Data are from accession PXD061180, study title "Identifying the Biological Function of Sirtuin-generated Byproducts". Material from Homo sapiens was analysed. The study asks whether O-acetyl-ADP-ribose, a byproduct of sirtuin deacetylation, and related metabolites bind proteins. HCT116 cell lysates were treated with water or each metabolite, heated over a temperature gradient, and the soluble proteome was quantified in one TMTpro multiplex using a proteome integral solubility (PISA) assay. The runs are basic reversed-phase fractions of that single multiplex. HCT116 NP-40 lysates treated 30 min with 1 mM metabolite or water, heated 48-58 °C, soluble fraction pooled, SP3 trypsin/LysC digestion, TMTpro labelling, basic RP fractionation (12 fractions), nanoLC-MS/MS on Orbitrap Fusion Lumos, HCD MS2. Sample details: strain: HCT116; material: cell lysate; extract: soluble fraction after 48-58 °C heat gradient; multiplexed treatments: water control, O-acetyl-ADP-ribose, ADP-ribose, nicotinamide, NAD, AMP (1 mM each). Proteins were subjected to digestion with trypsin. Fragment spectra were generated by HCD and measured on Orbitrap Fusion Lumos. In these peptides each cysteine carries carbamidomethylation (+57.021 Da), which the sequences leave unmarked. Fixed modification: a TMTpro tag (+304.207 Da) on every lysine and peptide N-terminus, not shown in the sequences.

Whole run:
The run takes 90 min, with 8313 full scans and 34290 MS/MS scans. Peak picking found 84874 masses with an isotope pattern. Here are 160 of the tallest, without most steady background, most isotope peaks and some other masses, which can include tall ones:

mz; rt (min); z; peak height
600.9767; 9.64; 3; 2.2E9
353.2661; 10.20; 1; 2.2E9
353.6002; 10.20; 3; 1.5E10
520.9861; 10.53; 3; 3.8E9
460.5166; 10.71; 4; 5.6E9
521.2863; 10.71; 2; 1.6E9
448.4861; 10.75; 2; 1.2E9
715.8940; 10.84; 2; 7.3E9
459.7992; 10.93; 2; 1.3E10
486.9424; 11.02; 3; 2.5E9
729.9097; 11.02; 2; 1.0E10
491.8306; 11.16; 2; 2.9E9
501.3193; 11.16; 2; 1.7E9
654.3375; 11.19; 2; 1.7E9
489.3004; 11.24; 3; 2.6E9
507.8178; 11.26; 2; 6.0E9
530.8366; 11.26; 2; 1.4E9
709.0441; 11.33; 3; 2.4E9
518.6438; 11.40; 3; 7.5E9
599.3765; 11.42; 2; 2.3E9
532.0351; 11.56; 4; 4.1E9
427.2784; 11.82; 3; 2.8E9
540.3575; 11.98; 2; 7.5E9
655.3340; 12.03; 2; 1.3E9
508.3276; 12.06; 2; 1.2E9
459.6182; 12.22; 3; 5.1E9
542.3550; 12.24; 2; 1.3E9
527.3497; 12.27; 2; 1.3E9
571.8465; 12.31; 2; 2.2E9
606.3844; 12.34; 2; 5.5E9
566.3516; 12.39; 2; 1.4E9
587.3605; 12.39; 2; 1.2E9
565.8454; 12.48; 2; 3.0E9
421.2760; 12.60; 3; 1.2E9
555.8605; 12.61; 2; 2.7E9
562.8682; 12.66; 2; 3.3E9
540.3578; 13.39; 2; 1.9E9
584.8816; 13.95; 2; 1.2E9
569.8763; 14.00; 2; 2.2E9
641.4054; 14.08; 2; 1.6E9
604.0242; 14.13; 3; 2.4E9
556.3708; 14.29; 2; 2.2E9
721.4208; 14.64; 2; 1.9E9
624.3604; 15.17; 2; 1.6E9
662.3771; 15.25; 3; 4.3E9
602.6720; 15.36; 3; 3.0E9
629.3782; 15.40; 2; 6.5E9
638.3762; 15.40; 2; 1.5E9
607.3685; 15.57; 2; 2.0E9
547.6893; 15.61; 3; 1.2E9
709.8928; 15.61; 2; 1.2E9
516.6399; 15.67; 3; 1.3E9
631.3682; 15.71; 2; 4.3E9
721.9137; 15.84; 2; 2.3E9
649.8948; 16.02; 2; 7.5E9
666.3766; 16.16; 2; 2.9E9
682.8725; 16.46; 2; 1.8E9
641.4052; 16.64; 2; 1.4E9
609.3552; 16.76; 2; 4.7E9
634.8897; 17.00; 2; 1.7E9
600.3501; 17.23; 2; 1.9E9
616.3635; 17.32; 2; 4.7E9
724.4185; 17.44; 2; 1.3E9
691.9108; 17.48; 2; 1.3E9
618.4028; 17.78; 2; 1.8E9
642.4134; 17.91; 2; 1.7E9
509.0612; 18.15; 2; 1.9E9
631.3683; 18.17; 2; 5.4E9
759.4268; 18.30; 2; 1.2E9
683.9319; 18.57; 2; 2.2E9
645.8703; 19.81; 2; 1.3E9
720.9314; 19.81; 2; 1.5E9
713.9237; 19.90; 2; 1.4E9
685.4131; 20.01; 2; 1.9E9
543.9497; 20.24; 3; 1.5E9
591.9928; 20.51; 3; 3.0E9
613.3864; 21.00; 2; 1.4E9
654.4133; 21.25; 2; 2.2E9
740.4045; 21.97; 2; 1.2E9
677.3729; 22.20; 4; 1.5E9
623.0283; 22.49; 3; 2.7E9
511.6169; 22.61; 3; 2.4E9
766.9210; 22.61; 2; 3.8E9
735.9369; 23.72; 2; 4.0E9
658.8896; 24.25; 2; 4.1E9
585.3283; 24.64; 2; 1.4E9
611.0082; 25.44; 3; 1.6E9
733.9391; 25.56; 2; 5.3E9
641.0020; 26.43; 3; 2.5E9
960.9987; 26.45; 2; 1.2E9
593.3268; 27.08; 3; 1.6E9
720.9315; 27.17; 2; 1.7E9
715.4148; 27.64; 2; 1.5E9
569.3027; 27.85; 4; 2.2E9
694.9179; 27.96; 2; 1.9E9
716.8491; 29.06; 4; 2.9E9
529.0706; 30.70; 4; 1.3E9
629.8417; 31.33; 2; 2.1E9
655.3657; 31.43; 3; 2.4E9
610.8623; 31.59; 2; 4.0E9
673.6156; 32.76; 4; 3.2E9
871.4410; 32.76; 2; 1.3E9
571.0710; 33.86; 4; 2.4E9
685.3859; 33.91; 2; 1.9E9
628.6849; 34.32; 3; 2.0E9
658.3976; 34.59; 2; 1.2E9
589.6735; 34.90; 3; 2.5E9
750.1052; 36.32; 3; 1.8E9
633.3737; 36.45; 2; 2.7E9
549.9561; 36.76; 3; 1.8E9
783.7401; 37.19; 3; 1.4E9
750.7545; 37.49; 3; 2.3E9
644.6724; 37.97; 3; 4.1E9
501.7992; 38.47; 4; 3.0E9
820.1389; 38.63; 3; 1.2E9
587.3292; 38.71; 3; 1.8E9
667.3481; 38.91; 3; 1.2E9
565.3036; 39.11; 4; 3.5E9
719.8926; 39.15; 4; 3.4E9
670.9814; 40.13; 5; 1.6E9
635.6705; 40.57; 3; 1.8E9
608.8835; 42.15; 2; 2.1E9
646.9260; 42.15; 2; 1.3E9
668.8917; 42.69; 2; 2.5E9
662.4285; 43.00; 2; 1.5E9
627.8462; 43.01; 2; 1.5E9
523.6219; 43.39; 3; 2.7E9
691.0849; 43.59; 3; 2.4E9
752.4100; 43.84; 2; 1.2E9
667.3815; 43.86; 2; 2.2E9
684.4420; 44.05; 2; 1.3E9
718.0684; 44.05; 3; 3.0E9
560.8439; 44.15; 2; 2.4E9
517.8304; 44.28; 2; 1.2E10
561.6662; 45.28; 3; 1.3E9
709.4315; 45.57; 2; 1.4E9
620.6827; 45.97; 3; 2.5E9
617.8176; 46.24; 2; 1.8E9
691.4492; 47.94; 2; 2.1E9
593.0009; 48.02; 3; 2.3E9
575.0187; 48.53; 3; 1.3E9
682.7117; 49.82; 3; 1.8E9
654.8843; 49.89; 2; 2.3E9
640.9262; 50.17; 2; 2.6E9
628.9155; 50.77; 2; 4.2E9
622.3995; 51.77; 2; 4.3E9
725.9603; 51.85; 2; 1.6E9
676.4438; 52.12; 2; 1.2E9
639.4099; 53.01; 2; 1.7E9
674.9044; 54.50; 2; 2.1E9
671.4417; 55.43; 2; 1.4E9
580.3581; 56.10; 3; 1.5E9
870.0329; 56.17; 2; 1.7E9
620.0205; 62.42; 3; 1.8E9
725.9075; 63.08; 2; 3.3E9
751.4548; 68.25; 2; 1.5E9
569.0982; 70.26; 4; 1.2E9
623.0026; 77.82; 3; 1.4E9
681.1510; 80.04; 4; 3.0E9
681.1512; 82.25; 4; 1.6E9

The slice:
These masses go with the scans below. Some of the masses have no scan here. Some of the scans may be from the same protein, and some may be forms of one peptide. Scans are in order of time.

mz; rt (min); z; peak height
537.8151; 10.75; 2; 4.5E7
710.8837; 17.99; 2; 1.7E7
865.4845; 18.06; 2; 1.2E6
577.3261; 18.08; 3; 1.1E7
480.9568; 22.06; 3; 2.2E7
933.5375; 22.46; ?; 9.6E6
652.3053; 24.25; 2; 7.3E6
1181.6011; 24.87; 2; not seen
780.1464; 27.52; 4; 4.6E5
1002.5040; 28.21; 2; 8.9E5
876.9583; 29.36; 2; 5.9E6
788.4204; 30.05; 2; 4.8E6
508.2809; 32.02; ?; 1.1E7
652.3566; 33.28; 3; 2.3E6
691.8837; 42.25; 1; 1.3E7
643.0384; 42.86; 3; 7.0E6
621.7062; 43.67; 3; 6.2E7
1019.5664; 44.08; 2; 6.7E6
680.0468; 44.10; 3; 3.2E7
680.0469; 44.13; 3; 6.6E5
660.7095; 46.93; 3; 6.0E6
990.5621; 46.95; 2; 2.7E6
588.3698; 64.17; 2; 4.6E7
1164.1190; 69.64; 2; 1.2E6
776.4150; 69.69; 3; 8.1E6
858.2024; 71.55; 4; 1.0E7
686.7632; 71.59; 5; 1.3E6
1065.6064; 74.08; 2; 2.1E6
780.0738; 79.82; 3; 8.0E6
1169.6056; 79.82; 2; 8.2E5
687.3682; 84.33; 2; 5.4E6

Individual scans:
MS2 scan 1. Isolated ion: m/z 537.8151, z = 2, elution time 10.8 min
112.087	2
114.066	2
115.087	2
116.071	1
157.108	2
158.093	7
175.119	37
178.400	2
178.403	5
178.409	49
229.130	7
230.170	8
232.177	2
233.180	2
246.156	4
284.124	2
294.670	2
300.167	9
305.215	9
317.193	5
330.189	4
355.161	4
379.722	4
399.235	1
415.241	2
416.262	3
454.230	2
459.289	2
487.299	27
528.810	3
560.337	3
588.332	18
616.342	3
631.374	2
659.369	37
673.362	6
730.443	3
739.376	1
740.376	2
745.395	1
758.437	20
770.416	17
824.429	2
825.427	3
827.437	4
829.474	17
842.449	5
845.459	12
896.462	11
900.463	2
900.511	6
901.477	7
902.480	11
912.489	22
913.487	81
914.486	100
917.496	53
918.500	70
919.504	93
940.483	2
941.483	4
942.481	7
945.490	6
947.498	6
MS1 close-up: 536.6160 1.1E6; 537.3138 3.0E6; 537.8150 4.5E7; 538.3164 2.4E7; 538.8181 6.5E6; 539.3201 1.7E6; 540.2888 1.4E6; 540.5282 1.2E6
Peak identities:
y1 175.119
y2 246.156
y3 317.193
y4 416.262
y5 487.299
y6 616.342
y7 673.362
b2 459.289
b3 588.332
b4 659.369
b5 758.437
b6 829.474
b7 900.511
y1-H2O 157.108
y1-NH3 158.093
y2-NH3 229.130
y3-NH3 300.167
y4-NH3 399.235
a3 560.337
a4 631.374
a5 730.443
parent-H2O²⁺ 528.810
immonium R-NH3 112.087
whole tag 305.215
Proposed peptide: PGEAVAAR - 99%

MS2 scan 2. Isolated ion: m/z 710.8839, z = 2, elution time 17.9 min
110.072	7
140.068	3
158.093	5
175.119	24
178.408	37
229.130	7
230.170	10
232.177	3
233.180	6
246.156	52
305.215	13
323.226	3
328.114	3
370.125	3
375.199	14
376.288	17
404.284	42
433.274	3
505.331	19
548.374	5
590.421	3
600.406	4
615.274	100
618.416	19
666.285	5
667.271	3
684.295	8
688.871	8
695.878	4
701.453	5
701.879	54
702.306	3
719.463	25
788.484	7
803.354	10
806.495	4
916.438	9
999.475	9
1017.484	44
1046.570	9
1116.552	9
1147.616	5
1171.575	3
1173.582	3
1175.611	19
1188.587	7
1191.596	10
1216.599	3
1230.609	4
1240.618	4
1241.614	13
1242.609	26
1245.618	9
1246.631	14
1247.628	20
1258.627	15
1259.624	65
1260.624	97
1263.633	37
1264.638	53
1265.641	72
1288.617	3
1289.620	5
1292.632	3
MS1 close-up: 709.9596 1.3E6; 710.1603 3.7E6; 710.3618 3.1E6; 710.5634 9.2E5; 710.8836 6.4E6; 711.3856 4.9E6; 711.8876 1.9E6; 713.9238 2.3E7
Peak identities:
y1 175.119
y2 246.156
y3 375.199
y5 615.274
y6 702.306
y7 803.354
y8 916.438
y9 1017.484
b1 404.284
b2 505.331
b3 618.416
b4 719.463
b5 806.495
b7 1046.570
b8 1175.611
y1-NH3 158.093
y2-NH3 229.130
y6-H2O 684.295
y9-H2O 999.475
b3-H2O 600.406
b4-H2O 701.453
b5-H2O 788.484
a1 376.288
a3 590.421
a8 1147.616
parent-H2O²⁺ 701.879
internal SE[-18.0106]E 328.114
internal E[-18.0106]EE 370.125
whole tag 305.215
Proposed peptide: VTLTSE[-18.0106]EEAR - 45% or VTLTSEE[-18.0106]EAR - 45%

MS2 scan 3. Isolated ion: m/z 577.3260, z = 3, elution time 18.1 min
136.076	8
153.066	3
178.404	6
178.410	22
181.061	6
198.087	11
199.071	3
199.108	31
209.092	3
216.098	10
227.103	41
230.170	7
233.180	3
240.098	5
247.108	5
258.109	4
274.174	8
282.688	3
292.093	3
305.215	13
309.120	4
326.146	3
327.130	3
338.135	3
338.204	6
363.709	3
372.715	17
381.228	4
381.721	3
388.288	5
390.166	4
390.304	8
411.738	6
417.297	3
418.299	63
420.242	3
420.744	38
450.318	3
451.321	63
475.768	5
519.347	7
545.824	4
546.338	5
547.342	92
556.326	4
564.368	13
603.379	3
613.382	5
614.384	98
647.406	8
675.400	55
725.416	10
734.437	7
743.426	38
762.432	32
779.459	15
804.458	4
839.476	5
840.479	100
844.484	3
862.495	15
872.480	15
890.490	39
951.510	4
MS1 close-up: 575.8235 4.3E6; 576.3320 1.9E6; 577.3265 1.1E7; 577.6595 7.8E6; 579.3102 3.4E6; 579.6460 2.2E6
Peak identities:
y1 451.321
y2 614.384
y3 743.426
y4 840.479
y4²⁺ 420.744
b1 418.299
b2 547.342
b3 675.400
b4 762.432
b5 890.490
y3-H2O 725.416
y4-H2O²⁺ 411.738
y5-NH3 951.510
y5-H2O²⁺ 475.768
b5-H2O 872.480
a1 390.304
a2 519.347
a3 647.406
a4 734.437
a5 862.495
internal QS-H2O 198.087
internal PE-CO 199.108
internal PE-H2O 209.092
internal QS 216.098
internal PE 227.103
internal EQ-H2O 240.098
internal EQ 258.109
internal PEY 390.166
immonium Y 136.076
whole tag 305.215
Proposed peptide: LEQSQPEYK - 99%

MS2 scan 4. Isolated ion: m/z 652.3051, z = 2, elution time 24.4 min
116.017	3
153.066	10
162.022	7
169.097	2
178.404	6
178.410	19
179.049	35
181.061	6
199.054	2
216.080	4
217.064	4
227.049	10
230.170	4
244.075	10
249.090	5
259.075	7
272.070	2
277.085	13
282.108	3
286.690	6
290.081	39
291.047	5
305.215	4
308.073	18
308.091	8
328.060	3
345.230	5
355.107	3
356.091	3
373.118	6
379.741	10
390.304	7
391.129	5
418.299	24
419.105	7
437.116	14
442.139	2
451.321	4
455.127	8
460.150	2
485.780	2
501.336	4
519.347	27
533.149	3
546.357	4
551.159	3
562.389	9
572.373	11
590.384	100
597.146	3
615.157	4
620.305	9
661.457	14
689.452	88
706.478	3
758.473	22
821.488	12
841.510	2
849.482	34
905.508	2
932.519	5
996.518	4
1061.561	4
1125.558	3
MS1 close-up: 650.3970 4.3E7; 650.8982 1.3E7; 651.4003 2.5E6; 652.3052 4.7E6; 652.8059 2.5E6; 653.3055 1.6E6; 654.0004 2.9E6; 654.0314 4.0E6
Peak identities:
y1 179.049
y2 308.091
y3 455.127
y4 615.157
b1 418.299
b2 519.347
b3 590.384
b4 689.452
b5 849.482
b6 996.518
b7 1125.558
y2-H2O 290.081
y3-CH4SO 391.129
y3-H2O 437.116
y4-CH4SO 551.159
y4-H2O 597.146
b2-H2O 501.336
b3-H2O 572.373
b6-CH4SO 932.519
b7-CH4SO 1061.561
a1 390.304
a3 562.389
a4 661.457
a5 821.488
parent-CH4SO²⁺ 620.305
internal M[+15.9949]E-CO 249.090
internal M[+15.9949]E-H2O 259.075
internal M[+15.9949]E 277.085
internal CM[+15.9949] 308.073
whole tag 305.215
Proposed peptide: LTAVCM[+15.9949]EC - 99%

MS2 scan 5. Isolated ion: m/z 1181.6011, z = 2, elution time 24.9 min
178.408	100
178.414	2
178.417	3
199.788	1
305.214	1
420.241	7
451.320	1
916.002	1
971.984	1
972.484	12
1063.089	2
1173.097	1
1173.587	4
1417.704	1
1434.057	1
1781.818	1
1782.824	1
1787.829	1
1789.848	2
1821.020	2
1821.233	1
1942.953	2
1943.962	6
Peak identities: no assignments
Proposed peptide: unassigned

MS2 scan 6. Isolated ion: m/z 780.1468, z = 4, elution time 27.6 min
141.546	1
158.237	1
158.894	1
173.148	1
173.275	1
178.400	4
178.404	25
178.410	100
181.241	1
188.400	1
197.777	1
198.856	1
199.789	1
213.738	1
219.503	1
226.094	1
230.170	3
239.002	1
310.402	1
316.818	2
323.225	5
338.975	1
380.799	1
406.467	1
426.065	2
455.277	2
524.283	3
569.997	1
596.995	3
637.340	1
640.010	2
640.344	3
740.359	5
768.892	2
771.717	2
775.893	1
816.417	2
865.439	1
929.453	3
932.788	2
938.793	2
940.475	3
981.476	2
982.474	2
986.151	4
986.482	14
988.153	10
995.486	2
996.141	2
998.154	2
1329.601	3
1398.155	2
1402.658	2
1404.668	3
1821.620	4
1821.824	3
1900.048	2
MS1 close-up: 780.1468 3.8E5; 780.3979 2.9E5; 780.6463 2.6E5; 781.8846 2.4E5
Peak identities: no assignments
Proposed peptide: none found

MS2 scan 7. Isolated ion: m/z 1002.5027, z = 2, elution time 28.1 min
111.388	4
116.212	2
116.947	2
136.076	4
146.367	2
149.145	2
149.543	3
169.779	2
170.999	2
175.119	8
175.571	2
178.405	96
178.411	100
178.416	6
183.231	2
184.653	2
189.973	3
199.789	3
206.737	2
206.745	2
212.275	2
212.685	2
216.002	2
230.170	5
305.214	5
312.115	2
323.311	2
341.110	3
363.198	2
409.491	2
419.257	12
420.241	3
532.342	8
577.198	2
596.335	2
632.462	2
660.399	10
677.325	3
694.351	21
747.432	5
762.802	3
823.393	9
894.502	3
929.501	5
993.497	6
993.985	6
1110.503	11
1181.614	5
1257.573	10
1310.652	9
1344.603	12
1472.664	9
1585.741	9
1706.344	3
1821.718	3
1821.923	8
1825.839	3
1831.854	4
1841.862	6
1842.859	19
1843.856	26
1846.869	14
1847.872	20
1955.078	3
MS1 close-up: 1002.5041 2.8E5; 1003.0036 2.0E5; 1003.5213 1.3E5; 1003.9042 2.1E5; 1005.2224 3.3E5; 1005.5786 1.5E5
Peak identities:
y1 175.119
y3 363.198
y6 694.351
y7 823.393
y10 1110.503
y11 1257.573
y12 1344.603
y13 1472.664
y14 1585.741
b1 419.257
b2 532.342
b3 660.399
b4 747.432
b5 894.502
b8 1181.614
b9 1310.652
y6-NH3 677.325
parent-H2O²⁺ 993.497
parent-NH3²⁺ 993.985
immonium Y 136.076
whole tag 305.214
Proposed peptide: NLQSFGTEEPAYSTR - 99%

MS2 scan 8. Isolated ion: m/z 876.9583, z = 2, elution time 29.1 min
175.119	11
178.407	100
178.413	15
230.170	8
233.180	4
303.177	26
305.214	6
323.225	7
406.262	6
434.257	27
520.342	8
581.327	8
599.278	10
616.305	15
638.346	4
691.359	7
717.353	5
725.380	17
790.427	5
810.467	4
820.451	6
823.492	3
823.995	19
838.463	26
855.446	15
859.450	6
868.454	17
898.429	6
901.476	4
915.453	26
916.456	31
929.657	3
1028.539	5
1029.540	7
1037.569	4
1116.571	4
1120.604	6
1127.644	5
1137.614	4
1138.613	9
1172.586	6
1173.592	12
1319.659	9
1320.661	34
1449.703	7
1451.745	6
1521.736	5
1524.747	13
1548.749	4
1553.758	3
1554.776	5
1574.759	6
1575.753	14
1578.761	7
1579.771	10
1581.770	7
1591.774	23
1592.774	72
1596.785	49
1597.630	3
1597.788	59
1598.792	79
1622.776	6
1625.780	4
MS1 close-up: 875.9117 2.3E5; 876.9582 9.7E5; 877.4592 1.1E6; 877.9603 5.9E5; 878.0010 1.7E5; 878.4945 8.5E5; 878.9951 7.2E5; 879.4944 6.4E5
Peak identities:
y1 175.119
y2 303.177
y5 616.305
y6 717.353
y8 915.453
y9 1028.539
y11 1172.586
y12 1319.659
b1 434.257
b2 581.327
b3 638.346
b4 725.380
b5 838.463
b8 1137.614
y5-NH3 599.278
y8-NH3 898.429
b5-H2O 820.451
a1 406.262
a5 810.467
whole tag 305.214
Proposed peptide: EFGSLPTTPSEQR - 99%

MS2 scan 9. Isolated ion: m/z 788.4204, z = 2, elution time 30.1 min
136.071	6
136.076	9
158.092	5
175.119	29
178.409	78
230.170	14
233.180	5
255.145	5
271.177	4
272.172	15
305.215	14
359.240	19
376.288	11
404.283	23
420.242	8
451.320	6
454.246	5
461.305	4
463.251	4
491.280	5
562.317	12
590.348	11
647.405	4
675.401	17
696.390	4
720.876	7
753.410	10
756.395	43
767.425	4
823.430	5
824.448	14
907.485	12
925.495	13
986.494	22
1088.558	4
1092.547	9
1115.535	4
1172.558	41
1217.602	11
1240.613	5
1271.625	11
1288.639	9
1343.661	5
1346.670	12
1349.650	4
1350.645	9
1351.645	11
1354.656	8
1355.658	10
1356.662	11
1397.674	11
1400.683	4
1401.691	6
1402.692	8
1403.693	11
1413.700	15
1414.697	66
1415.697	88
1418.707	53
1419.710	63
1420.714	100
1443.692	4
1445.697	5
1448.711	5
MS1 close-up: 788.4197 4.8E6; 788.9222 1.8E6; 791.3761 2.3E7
Peak identities:
y1 175.119
y3 359.240
y7 823.430
y8 986.494
y9 1115.535
y10 1172.558
b1 404.283
b2 461.305
b3 590.348
b4 753.410
b5 824.448
b6 925.495
b7 1088.558
b8 1217.602
b9 1288.639
y1-NH3 158.092
y2-NH3 271.177
b6-H2O 907.485
a1 376.288
immonium Y 136.076
whole tag 305.215
Proposed peptide: VGEYATYEAIR - 99%

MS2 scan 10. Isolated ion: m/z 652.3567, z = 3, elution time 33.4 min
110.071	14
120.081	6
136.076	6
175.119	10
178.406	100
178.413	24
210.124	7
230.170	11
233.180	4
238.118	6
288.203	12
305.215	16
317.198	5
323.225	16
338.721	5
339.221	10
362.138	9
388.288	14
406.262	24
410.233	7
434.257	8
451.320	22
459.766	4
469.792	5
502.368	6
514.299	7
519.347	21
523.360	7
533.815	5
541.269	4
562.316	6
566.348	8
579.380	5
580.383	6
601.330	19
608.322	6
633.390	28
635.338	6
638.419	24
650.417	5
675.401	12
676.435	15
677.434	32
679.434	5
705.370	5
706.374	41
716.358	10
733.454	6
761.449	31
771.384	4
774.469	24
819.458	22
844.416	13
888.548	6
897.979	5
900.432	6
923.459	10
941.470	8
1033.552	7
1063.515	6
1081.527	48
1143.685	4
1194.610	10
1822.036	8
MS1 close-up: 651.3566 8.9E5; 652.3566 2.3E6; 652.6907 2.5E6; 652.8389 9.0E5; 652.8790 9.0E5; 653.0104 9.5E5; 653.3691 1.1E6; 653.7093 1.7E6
Peak identities: no assignments
Proposed peptide: not identified

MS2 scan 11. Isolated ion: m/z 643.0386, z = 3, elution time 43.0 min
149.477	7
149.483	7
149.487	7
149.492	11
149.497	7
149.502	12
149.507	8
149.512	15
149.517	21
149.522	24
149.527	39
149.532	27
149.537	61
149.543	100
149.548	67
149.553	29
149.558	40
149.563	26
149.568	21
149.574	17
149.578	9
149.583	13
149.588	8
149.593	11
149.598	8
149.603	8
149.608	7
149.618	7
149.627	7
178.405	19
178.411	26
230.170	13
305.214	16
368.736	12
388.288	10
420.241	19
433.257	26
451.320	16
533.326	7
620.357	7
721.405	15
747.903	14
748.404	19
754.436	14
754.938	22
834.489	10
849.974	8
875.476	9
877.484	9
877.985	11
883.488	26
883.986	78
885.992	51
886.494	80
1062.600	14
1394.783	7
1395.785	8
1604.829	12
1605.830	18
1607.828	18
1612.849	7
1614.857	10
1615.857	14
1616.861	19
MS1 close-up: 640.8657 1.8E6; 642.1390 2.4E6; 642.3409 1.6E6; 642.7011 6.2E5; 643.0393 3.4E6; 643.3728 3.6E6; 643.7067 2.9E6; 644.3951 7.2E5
Peak identities:
y1 451.320
y3²⁺ 368.736
y4²⁺ 433.257
y9 1394.783
y10²⁺ 754.436
b1 420.241
b2 533.326
b3 620.357
b4 721.405
b5 834.489
b7 1062.600
whole tag 305.214
y10²⁺ 13C 754.938
y9 13C 1395.785
Proposed peptide: DISTILDEERK - 90%

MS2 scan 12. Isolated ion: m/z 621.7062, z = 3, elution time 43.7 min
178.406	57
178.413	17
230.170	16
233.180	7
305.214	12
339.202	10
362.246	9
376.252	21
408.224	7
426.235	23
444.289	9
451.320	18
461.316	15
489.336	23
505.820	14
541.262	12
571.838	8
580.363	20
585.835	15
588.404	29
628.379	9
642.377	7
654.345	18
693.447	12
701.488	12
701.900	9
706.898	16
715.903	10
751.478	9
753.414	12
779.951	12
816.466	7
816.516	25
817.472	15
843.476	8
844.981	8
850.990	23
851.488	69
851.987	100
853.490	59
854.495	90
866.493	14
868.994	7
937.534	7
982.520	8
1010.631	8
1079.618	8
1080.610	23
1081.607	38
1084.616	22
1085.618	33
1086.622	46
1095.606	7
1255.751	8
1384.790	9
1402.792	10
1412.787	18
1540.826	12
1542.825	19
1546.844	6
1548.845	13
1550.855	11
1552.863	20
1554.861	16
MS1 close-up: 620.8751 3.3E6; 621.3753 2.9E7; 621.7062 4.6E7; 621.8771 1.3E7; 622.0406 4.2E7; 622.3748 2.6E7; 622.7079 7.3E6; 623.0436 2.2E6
Peak identities:
y1 451.320
y2 580.363
y3 693.447
y5 982.520
y6 1095.606
y9 1402.792
y9²⁺ 701.900
b1 461.316
b6 1010.631
b6²⁺ 505.820
b7²⁺ 585.835
b8²⁺ 642.377
b9 1412.787
b9²⁺ 706.898
y9-H2O 1384.790
b4-NH3 751.478
whole tag 305.214
Proposed peptide: RPPILECLEK - 99%

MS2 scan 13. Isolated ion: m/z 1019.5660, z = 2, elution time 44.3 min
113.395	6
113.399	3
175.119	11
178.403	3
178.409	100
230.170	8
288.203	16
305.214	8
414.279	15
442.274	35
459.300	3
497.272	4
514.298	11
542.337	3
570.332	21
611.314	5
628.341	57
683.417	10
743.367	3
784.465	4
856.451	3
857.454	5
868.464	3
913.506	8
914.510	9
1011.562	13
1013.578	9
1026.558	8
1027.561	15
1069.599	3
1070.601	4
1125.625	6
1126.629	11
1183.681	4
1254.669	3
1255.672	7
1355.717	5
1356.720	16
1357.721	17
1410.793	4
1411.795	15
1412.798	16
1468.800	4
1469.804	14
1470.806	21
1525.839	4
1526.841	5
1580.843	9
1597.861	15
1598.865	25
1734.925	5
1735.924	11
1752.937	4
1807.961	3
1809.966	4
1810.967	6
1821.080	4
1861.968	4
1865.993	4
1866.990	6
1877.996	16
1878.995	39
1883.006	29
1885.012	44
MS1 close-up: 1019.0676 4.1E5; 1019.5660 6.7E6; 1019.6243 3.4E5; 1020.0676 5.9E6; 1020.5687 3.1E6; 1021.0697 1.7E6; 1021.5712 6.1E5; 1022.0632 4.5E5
Peak identities:
y1 175.119
y2 288.203
y4 514.298
y5 628.341
y6 743.367
y7 856.451
y9 1026.558
y10 1125.625
y11 1254.669
y12 1355.717
y13 1468.800
b1 442.274
b2 570.332
b3 683.417
b4 784.465
b5 913.506
b7 1069.599
b10 1410.793
y4-NH3 497.272
y5-NH3 611.314
a1 414.279
a2 542.337
whole tag 305.214
b5 13C 914.510
b7 13C 1070.601
Proposed peptide: HQLTEVGLLDNPELR - 99%

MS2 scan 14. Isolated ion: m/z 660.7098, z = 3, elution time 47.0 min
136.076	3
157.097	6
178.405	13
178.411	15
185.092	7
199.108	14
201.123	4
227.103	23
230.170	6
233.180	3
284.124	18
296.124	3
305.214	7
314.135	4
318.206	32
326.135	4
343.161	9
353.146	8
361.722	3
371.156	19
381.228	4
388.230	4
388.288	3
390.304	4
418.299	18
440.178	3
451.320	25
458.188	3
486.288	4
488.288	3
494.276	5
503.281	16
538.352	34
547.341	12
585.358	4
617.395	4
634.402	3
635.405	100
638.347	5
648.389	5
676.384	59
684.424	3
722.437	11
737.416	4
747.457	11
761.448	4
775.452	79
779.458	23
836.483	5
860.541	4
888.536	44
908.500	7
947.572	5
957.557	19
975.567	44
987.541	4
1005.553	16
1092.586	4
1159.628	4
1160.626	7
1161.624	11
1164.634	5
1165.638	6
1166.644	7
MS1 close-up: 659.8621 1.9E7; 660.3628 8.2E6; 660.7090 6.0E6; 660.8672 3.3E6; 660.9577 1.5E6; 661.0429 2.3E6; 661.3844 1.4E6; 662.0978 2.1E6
Peak identities:
y1 451.320
y2 538.352
y3 635.405
y3²⁺ 318.206
y4 722.437
y4²⁺ 361.722
y5 779.458
y6 908.500
y7 1005.553
y7²⁺ 503.281
y8 1092.586
b1 418.299
b2 547.341
b3 676.384
b4 775.452
b5 888.536
b6 975.567
y3-H2O 617.395
y5-H2O 761.448
y5-H2O²⁺ 381.228
y7-H2O 987.541
y7-H2O²⁺ 494.276
b6-H2O 957.557
a1 390.304
a3 648.389
a4 747.457
a5 860.541
a6 947.572
internal SP-CO 157.097
internal SP 185.092
internal PE-CO 199.108
internal LS 201.123
internal PE 227.103
internal PEG 284.124
internal SPE-H2O 296.124
internal SPE 314.135
internal SPEG 371.156
whole tag 305.214
Proposed peptide: IEEVLSPEGSPSK - 99%

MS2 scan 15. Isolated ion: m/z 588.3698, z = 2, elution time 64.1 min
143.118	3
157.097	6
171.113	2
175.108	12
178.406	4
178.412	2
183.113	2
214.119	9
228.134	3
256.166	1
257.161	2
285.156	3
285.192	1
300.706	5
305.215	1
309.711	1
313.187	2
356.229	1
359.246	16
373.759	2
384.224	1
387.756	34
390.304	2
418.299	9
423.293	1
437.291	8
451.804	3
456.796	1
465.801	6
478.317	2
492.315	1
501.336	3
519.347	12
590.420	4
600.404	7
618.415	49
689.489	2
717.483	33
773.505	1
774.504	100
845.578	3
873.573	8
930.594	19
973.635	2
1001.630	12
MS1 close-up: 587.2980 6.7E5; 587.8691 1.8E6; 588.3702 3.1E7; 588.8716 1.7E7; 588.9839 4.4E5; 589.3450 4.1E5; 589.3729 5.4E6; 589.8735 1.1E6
Peak identities:
y2 175.108
b1 418.299
b2 519.347
b3 618.415
b4 717.483
b5 774.504
b6 873.573
b7 930.594
b8 1001.630
y2-H2O 157.097
y3-H2O 228.134
y4-H2O 285.156
b2-H2O 501.336
b3-H2O 600.404
a1 390.304
a3 590.420
a4 689.489
a6 845.578
a8 973.635
internal AV-CO 143.118
internal AV 171.113
internal GVG 214.119
internal VVG 256.166
internal VGVG 313.187
whole tag 305.215
Proposed peptide: ITVVGVGAVG - 99%

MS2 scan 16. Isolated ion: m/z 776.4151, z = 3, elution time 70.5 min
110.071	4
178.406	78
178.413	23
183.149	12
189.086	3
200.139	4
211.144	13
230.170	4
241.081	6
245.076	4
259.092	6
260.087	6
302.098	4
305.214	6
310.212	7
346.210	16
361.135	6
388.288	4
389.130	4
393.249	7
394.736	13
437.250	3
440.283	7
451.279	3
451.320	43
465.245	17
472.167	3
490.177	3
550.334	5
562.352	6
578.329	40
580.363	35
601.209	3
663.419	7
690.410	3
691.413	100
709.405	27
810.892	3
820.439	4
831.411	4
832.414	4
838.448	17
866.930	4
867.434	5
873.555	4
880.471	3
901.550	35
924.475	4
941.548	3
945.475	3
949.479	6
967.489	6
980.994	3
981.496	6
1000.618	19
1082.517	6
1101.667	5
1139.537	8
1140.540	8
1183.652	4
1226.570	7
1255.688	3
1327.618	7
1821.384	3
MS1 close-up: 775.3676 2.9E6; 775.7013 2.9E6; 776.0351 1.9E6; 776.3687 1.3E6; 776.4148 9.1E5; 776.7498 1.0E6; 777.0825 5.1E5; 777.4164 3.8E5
Peak identities:
y1 451.320
y2 580.363
y3 709.405
y4 838.448
y5 967.489
y6 1082.517
y7 1139.537
y8 1226.570
y9 1327.618
b1 465.245
b2 578.329
b3 691.413
b5 901.550
b6 1000.618
b7 1101.667
y2-H2O 562.352
y4-H2O 820.439
y5-H2O 949.479
a1 437.250
a2 550.334
a3 663.419
a5 873.555
internal LP-CO 183.149
internal TS 189.086
internal LP 211.144
internal EE-H2O 241.081
internal DE 245.076
internal EE 259.092
internal SGD 260.087
internal GDE 302.098
internal PLV 310.212
internal TSGD 361.135
internal SGDE 389.130
whole tag 305.214
y7 13C 1140.540
Proposed peptide: CILPLVTSGDEEEEK - 99%

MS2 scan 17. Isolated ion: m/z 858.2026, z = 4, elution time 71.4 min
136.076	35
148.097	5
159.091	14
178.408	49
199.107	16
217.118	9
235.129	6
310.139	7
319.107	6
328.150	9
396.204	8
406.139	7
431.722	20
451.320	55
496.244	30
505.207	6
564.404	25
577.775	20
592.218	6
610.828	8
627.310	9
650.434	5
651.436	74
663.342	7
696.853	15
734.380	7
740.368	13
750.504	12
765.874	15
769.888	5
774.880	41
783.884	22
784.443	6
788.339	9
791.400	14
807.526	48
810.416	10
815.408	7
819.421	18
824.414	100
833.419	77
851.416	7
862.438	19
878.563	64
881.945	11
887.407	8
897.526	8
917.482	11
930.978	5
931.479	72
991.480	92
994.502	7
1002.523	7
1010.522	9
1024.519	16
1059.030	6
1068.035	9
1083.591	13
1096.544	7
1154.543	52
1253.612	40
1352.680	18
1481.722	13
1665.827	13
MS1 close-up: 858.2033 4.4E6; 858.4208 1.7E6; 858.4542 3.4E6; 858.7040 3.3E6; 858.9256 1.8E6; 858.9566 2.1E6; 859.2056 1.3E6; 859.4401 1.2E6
Peak identities:
y1 451.320
y2 564.404
y3 651.436
y4 750.504
y5 807.526
y6 878.563
b4 784.443
b5 897.526
b7 1083.591
b8²⁺ 610.828
b10²⁺ 696.853
b11²⁺ 740.368
b12²⁺ 783.884
b13 1665.827
b13²⁺ 833.419
b14²⁺ 881.945
b15²⁺ 931.479
b16²⁺ 1024.519
b17²⁺ 1068.035
b18²⁺ 1096.544
b21³⁺ 851.416
b12-H2O²⁺ 774.880
b13-H2O²⁺ 824.414
b17-H2O²⁺ 1059.030
b26-NH3²⁺ 1481.722
internal GM[+15.9949]N 319.107
internal SGM[+15.9949]N 406.139
immonium W 159.091
Proposed peptide: HGWVLGEHGDSSVPVWSGM[+15.9949]NVAGVSLK - 99%

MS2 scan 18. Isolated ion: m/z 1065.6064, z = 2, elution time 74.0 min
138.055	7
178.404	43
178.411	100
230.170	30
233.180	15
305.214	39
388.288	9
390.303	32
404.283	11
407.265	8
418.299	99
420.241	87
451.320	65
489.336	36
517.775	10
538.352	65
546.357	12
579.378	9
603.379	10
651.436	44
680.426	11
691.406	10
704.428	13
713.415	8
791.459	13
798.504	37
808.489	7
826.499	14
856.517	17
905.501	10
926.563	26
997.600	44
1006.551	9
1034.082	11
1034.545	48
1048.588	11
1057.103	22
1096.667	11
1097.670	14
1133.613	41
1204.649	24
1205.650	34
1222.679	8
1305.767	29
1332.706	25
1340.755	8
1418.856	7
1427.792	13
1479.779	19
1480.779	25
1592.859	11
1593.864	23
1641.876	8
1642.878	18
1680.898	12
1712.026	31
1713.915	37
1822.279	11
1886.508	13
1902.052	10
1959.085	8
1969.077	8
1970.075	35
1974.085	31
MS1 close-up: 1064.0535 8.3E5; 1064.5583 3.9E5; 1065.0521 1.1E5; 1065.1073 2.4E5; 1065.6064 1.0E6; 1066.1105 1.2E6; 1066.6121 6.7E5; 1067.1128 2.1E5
Peak identities:
y1 451.320
y2 538.352
y3 651.436
y4 798.504
y5 926.563
y6 997.600
y7 1096.667
y13 1641.876
b1 418.299
b2 489.336
b3 546.357
b4 603.379
b5 704.428
b6 791.459
b7 905.501
b8 1034.545
b9 1133.613
b10 1204.649
b11 1332.706
b12 1479.779
b13 1592.859
a1 390.303
a8 1006.551
whole tag 305.214
y7 13C 1097.670
b10 13C 1205.650
b12 13C 1480.779
Proposed peptide: IAGGTSNEVAQFLSK - 99%

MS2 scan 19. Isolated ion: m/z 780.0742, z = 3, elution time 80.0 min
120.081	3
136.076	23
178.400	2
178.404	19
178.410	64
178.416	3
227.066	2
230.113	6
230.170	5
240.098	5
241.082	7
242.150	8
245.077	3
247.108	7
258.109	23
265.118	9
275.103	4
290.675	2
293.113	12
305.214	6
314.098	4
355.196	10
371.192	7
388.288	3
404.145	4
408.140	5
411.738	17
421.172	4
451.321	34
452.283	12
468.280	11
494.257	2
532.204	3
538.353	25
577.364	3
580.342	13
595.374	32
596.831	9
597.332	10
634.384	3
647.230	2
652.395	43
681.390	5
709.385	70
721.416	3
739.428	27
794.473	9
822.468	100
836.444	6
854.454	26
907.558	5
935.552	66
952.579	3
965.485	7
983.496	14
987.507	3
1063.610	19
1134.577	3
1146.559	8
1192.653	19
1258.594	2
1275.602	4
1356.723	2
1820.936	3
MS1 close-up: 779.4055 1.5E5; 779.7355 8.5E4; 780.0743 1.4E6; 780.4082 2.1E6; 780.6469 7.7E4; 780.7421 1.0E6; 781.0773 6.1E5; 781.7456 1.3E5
Peak identities:
y1 451.321
y2 538.353
y3 595.374
y4 652.395
y5 739.428
y6 854.454
y7 983.496
y8 1146.559
y9 1275.602
b1 452.283
b2 580.342
b3 709.385
b4 822.468
b5 935.552
b6 1063.610
b7 1192.653
y3-H2O 577.364
y4-H2O 634.384
y5-H2O 721.416
y6-H2O 836.444
y7-H2O 965.485
a3 681.390
a4 794.473
a5 907.558
internal ED-H2O 227.066
internal QE-CO 230.113
internal QE-H2O 240.098
internal IQ 242.150
internal ED 245.077
internal QE 258.109
internal EY-CO 265.118
internal EY-H2O 275.103
internal EY 293.113
internal QEL 371.192
internal YED 408.140
internal QEY 421.172
immonium F 120.081
immonium Y 136.076
whole tag 305.214
Proposed peptide: FQELIQEYEDSGGSK - 99%

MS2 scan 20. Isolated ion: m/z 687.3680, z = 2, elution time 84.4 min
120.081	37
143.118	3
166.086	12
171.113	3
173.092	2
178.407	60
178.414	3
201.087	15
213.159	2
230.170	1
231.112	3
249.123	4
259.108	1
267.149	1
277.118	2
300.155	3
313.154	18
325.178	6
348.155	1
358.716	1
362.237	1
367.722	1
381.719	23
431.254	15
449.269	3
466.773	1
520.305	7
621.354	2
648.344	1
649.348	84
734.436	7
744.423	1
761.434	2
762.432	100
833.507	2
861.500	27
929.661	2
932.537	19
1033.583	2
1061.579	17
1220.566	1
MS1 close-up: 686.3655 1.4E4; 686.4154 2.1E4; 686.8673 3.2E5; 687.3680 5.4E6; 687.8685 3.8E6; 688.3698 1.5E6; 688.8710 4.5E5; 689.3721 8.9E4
Peak identities: no assignments
Proposed peptide: unassigned

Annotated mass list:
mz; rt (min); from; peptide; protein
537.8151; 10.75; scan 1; PGEAVAAR; TK1
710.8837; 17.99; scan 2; VTLTSE[-18.0106]EEAR (site uncertain); LDHA
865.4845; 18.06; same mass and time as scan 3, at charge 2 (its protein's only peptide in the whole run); LEQSQPEYK; CDR2L (rests on one peptide)
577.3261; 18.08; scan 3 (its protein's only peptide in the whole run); LEQSQPEYK; CDR2L (rests on one peptide)
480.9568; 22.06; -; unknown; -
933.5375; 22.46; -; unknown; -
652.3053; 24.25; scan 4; LTAVCM[+15.9949]EC; TK1
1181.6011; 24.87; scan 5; unknown; -
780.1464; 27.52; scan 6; unknown; -
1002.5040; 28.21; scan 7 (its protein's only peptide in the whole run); NLQSFGTEEPAYSTR; KAT7 (rests on one peptide)
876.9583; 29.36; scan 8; EFGSLPTTPSEQR; STX7
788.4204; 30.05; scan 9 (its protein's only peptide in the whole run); VGEYATYEAIR; MMP14 (rests on one peptide)
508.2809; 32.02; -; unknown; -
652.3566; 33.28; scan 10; unknown; -
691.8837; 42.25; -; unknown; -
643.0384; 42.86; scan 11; DISTILDEERK; RSF1
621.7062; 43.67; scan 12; RPPILECLEK; RSF1
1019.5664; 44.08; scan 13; HQLTEVGLLDNPELR; FBXO22
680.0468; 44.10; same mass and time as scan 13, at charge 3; HQLTEVGLLDNPELR; FBXO22
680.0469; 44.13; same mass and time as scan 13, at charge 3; HQLTEVGLLDNPELR; FBXO22
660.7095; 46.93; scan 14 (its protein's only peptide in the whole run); IEEVLSPEGSPSK; ADD3 (rests on one peptide)
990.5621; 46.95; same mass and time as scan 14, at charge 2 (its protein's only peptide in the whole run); IEEVLSPEGSPSK; ADD3 (rests on one peptide)
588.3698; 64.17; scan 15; ITVVGVGAVG; LDHA
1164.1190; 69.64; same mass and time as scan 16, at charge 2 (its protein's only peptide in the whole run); CILPLVTSGDEEEEK; ERLEC1 (rests on one peptide)
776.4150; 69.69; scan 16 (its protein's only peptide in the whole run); CILPLVTSGDEEEEK; ERLEC1 (rests on one peptide)
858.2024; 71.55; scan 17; HGWVLGEHGDSSVPVWSGM[+15.9949]NVAGVSLK; LDHA
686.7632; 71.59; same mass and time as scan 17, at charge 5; HGWVLGEHGDSSVPVWSGM[+15.9949]NVAGVSLK; LDHA
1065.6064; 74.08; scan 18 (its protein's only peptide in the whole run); IAGGTSNEVAQFLSK; ESRP1 (rests on one peptide)
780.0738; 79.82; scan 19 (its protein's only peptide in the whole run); FQELIQEYEDSGGSK; TYW1B (or a close relative) (rests on one peptide)
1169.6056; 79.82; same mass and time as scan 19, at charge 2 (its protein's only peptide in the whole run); FQELIQEYEDSGGSK; TYW1B (or a close relative) (rests on one peptide)
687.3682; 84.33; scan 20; unknown; -

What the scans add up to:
- Scans 1 and 4: 2 peptides of Thymidine kinase, cytosolic (TK1, P04183). These scans cover residues 149-156 and 212-219 of its 234 residues.
- Scans 2, 15 and 17: 3 peptides of L-lactate dehydrogenase A chain (LDHA, P00338). These scans cover residues 23-32, 186-212 and 306-315 of its 332 residues.
- Scans 11 and 12: 2 peptides of Remodeling and spacing factor 1 (RSF1, Q96T23). These scans cover residues 578-587 and 1062-1072 of its 1441 residues.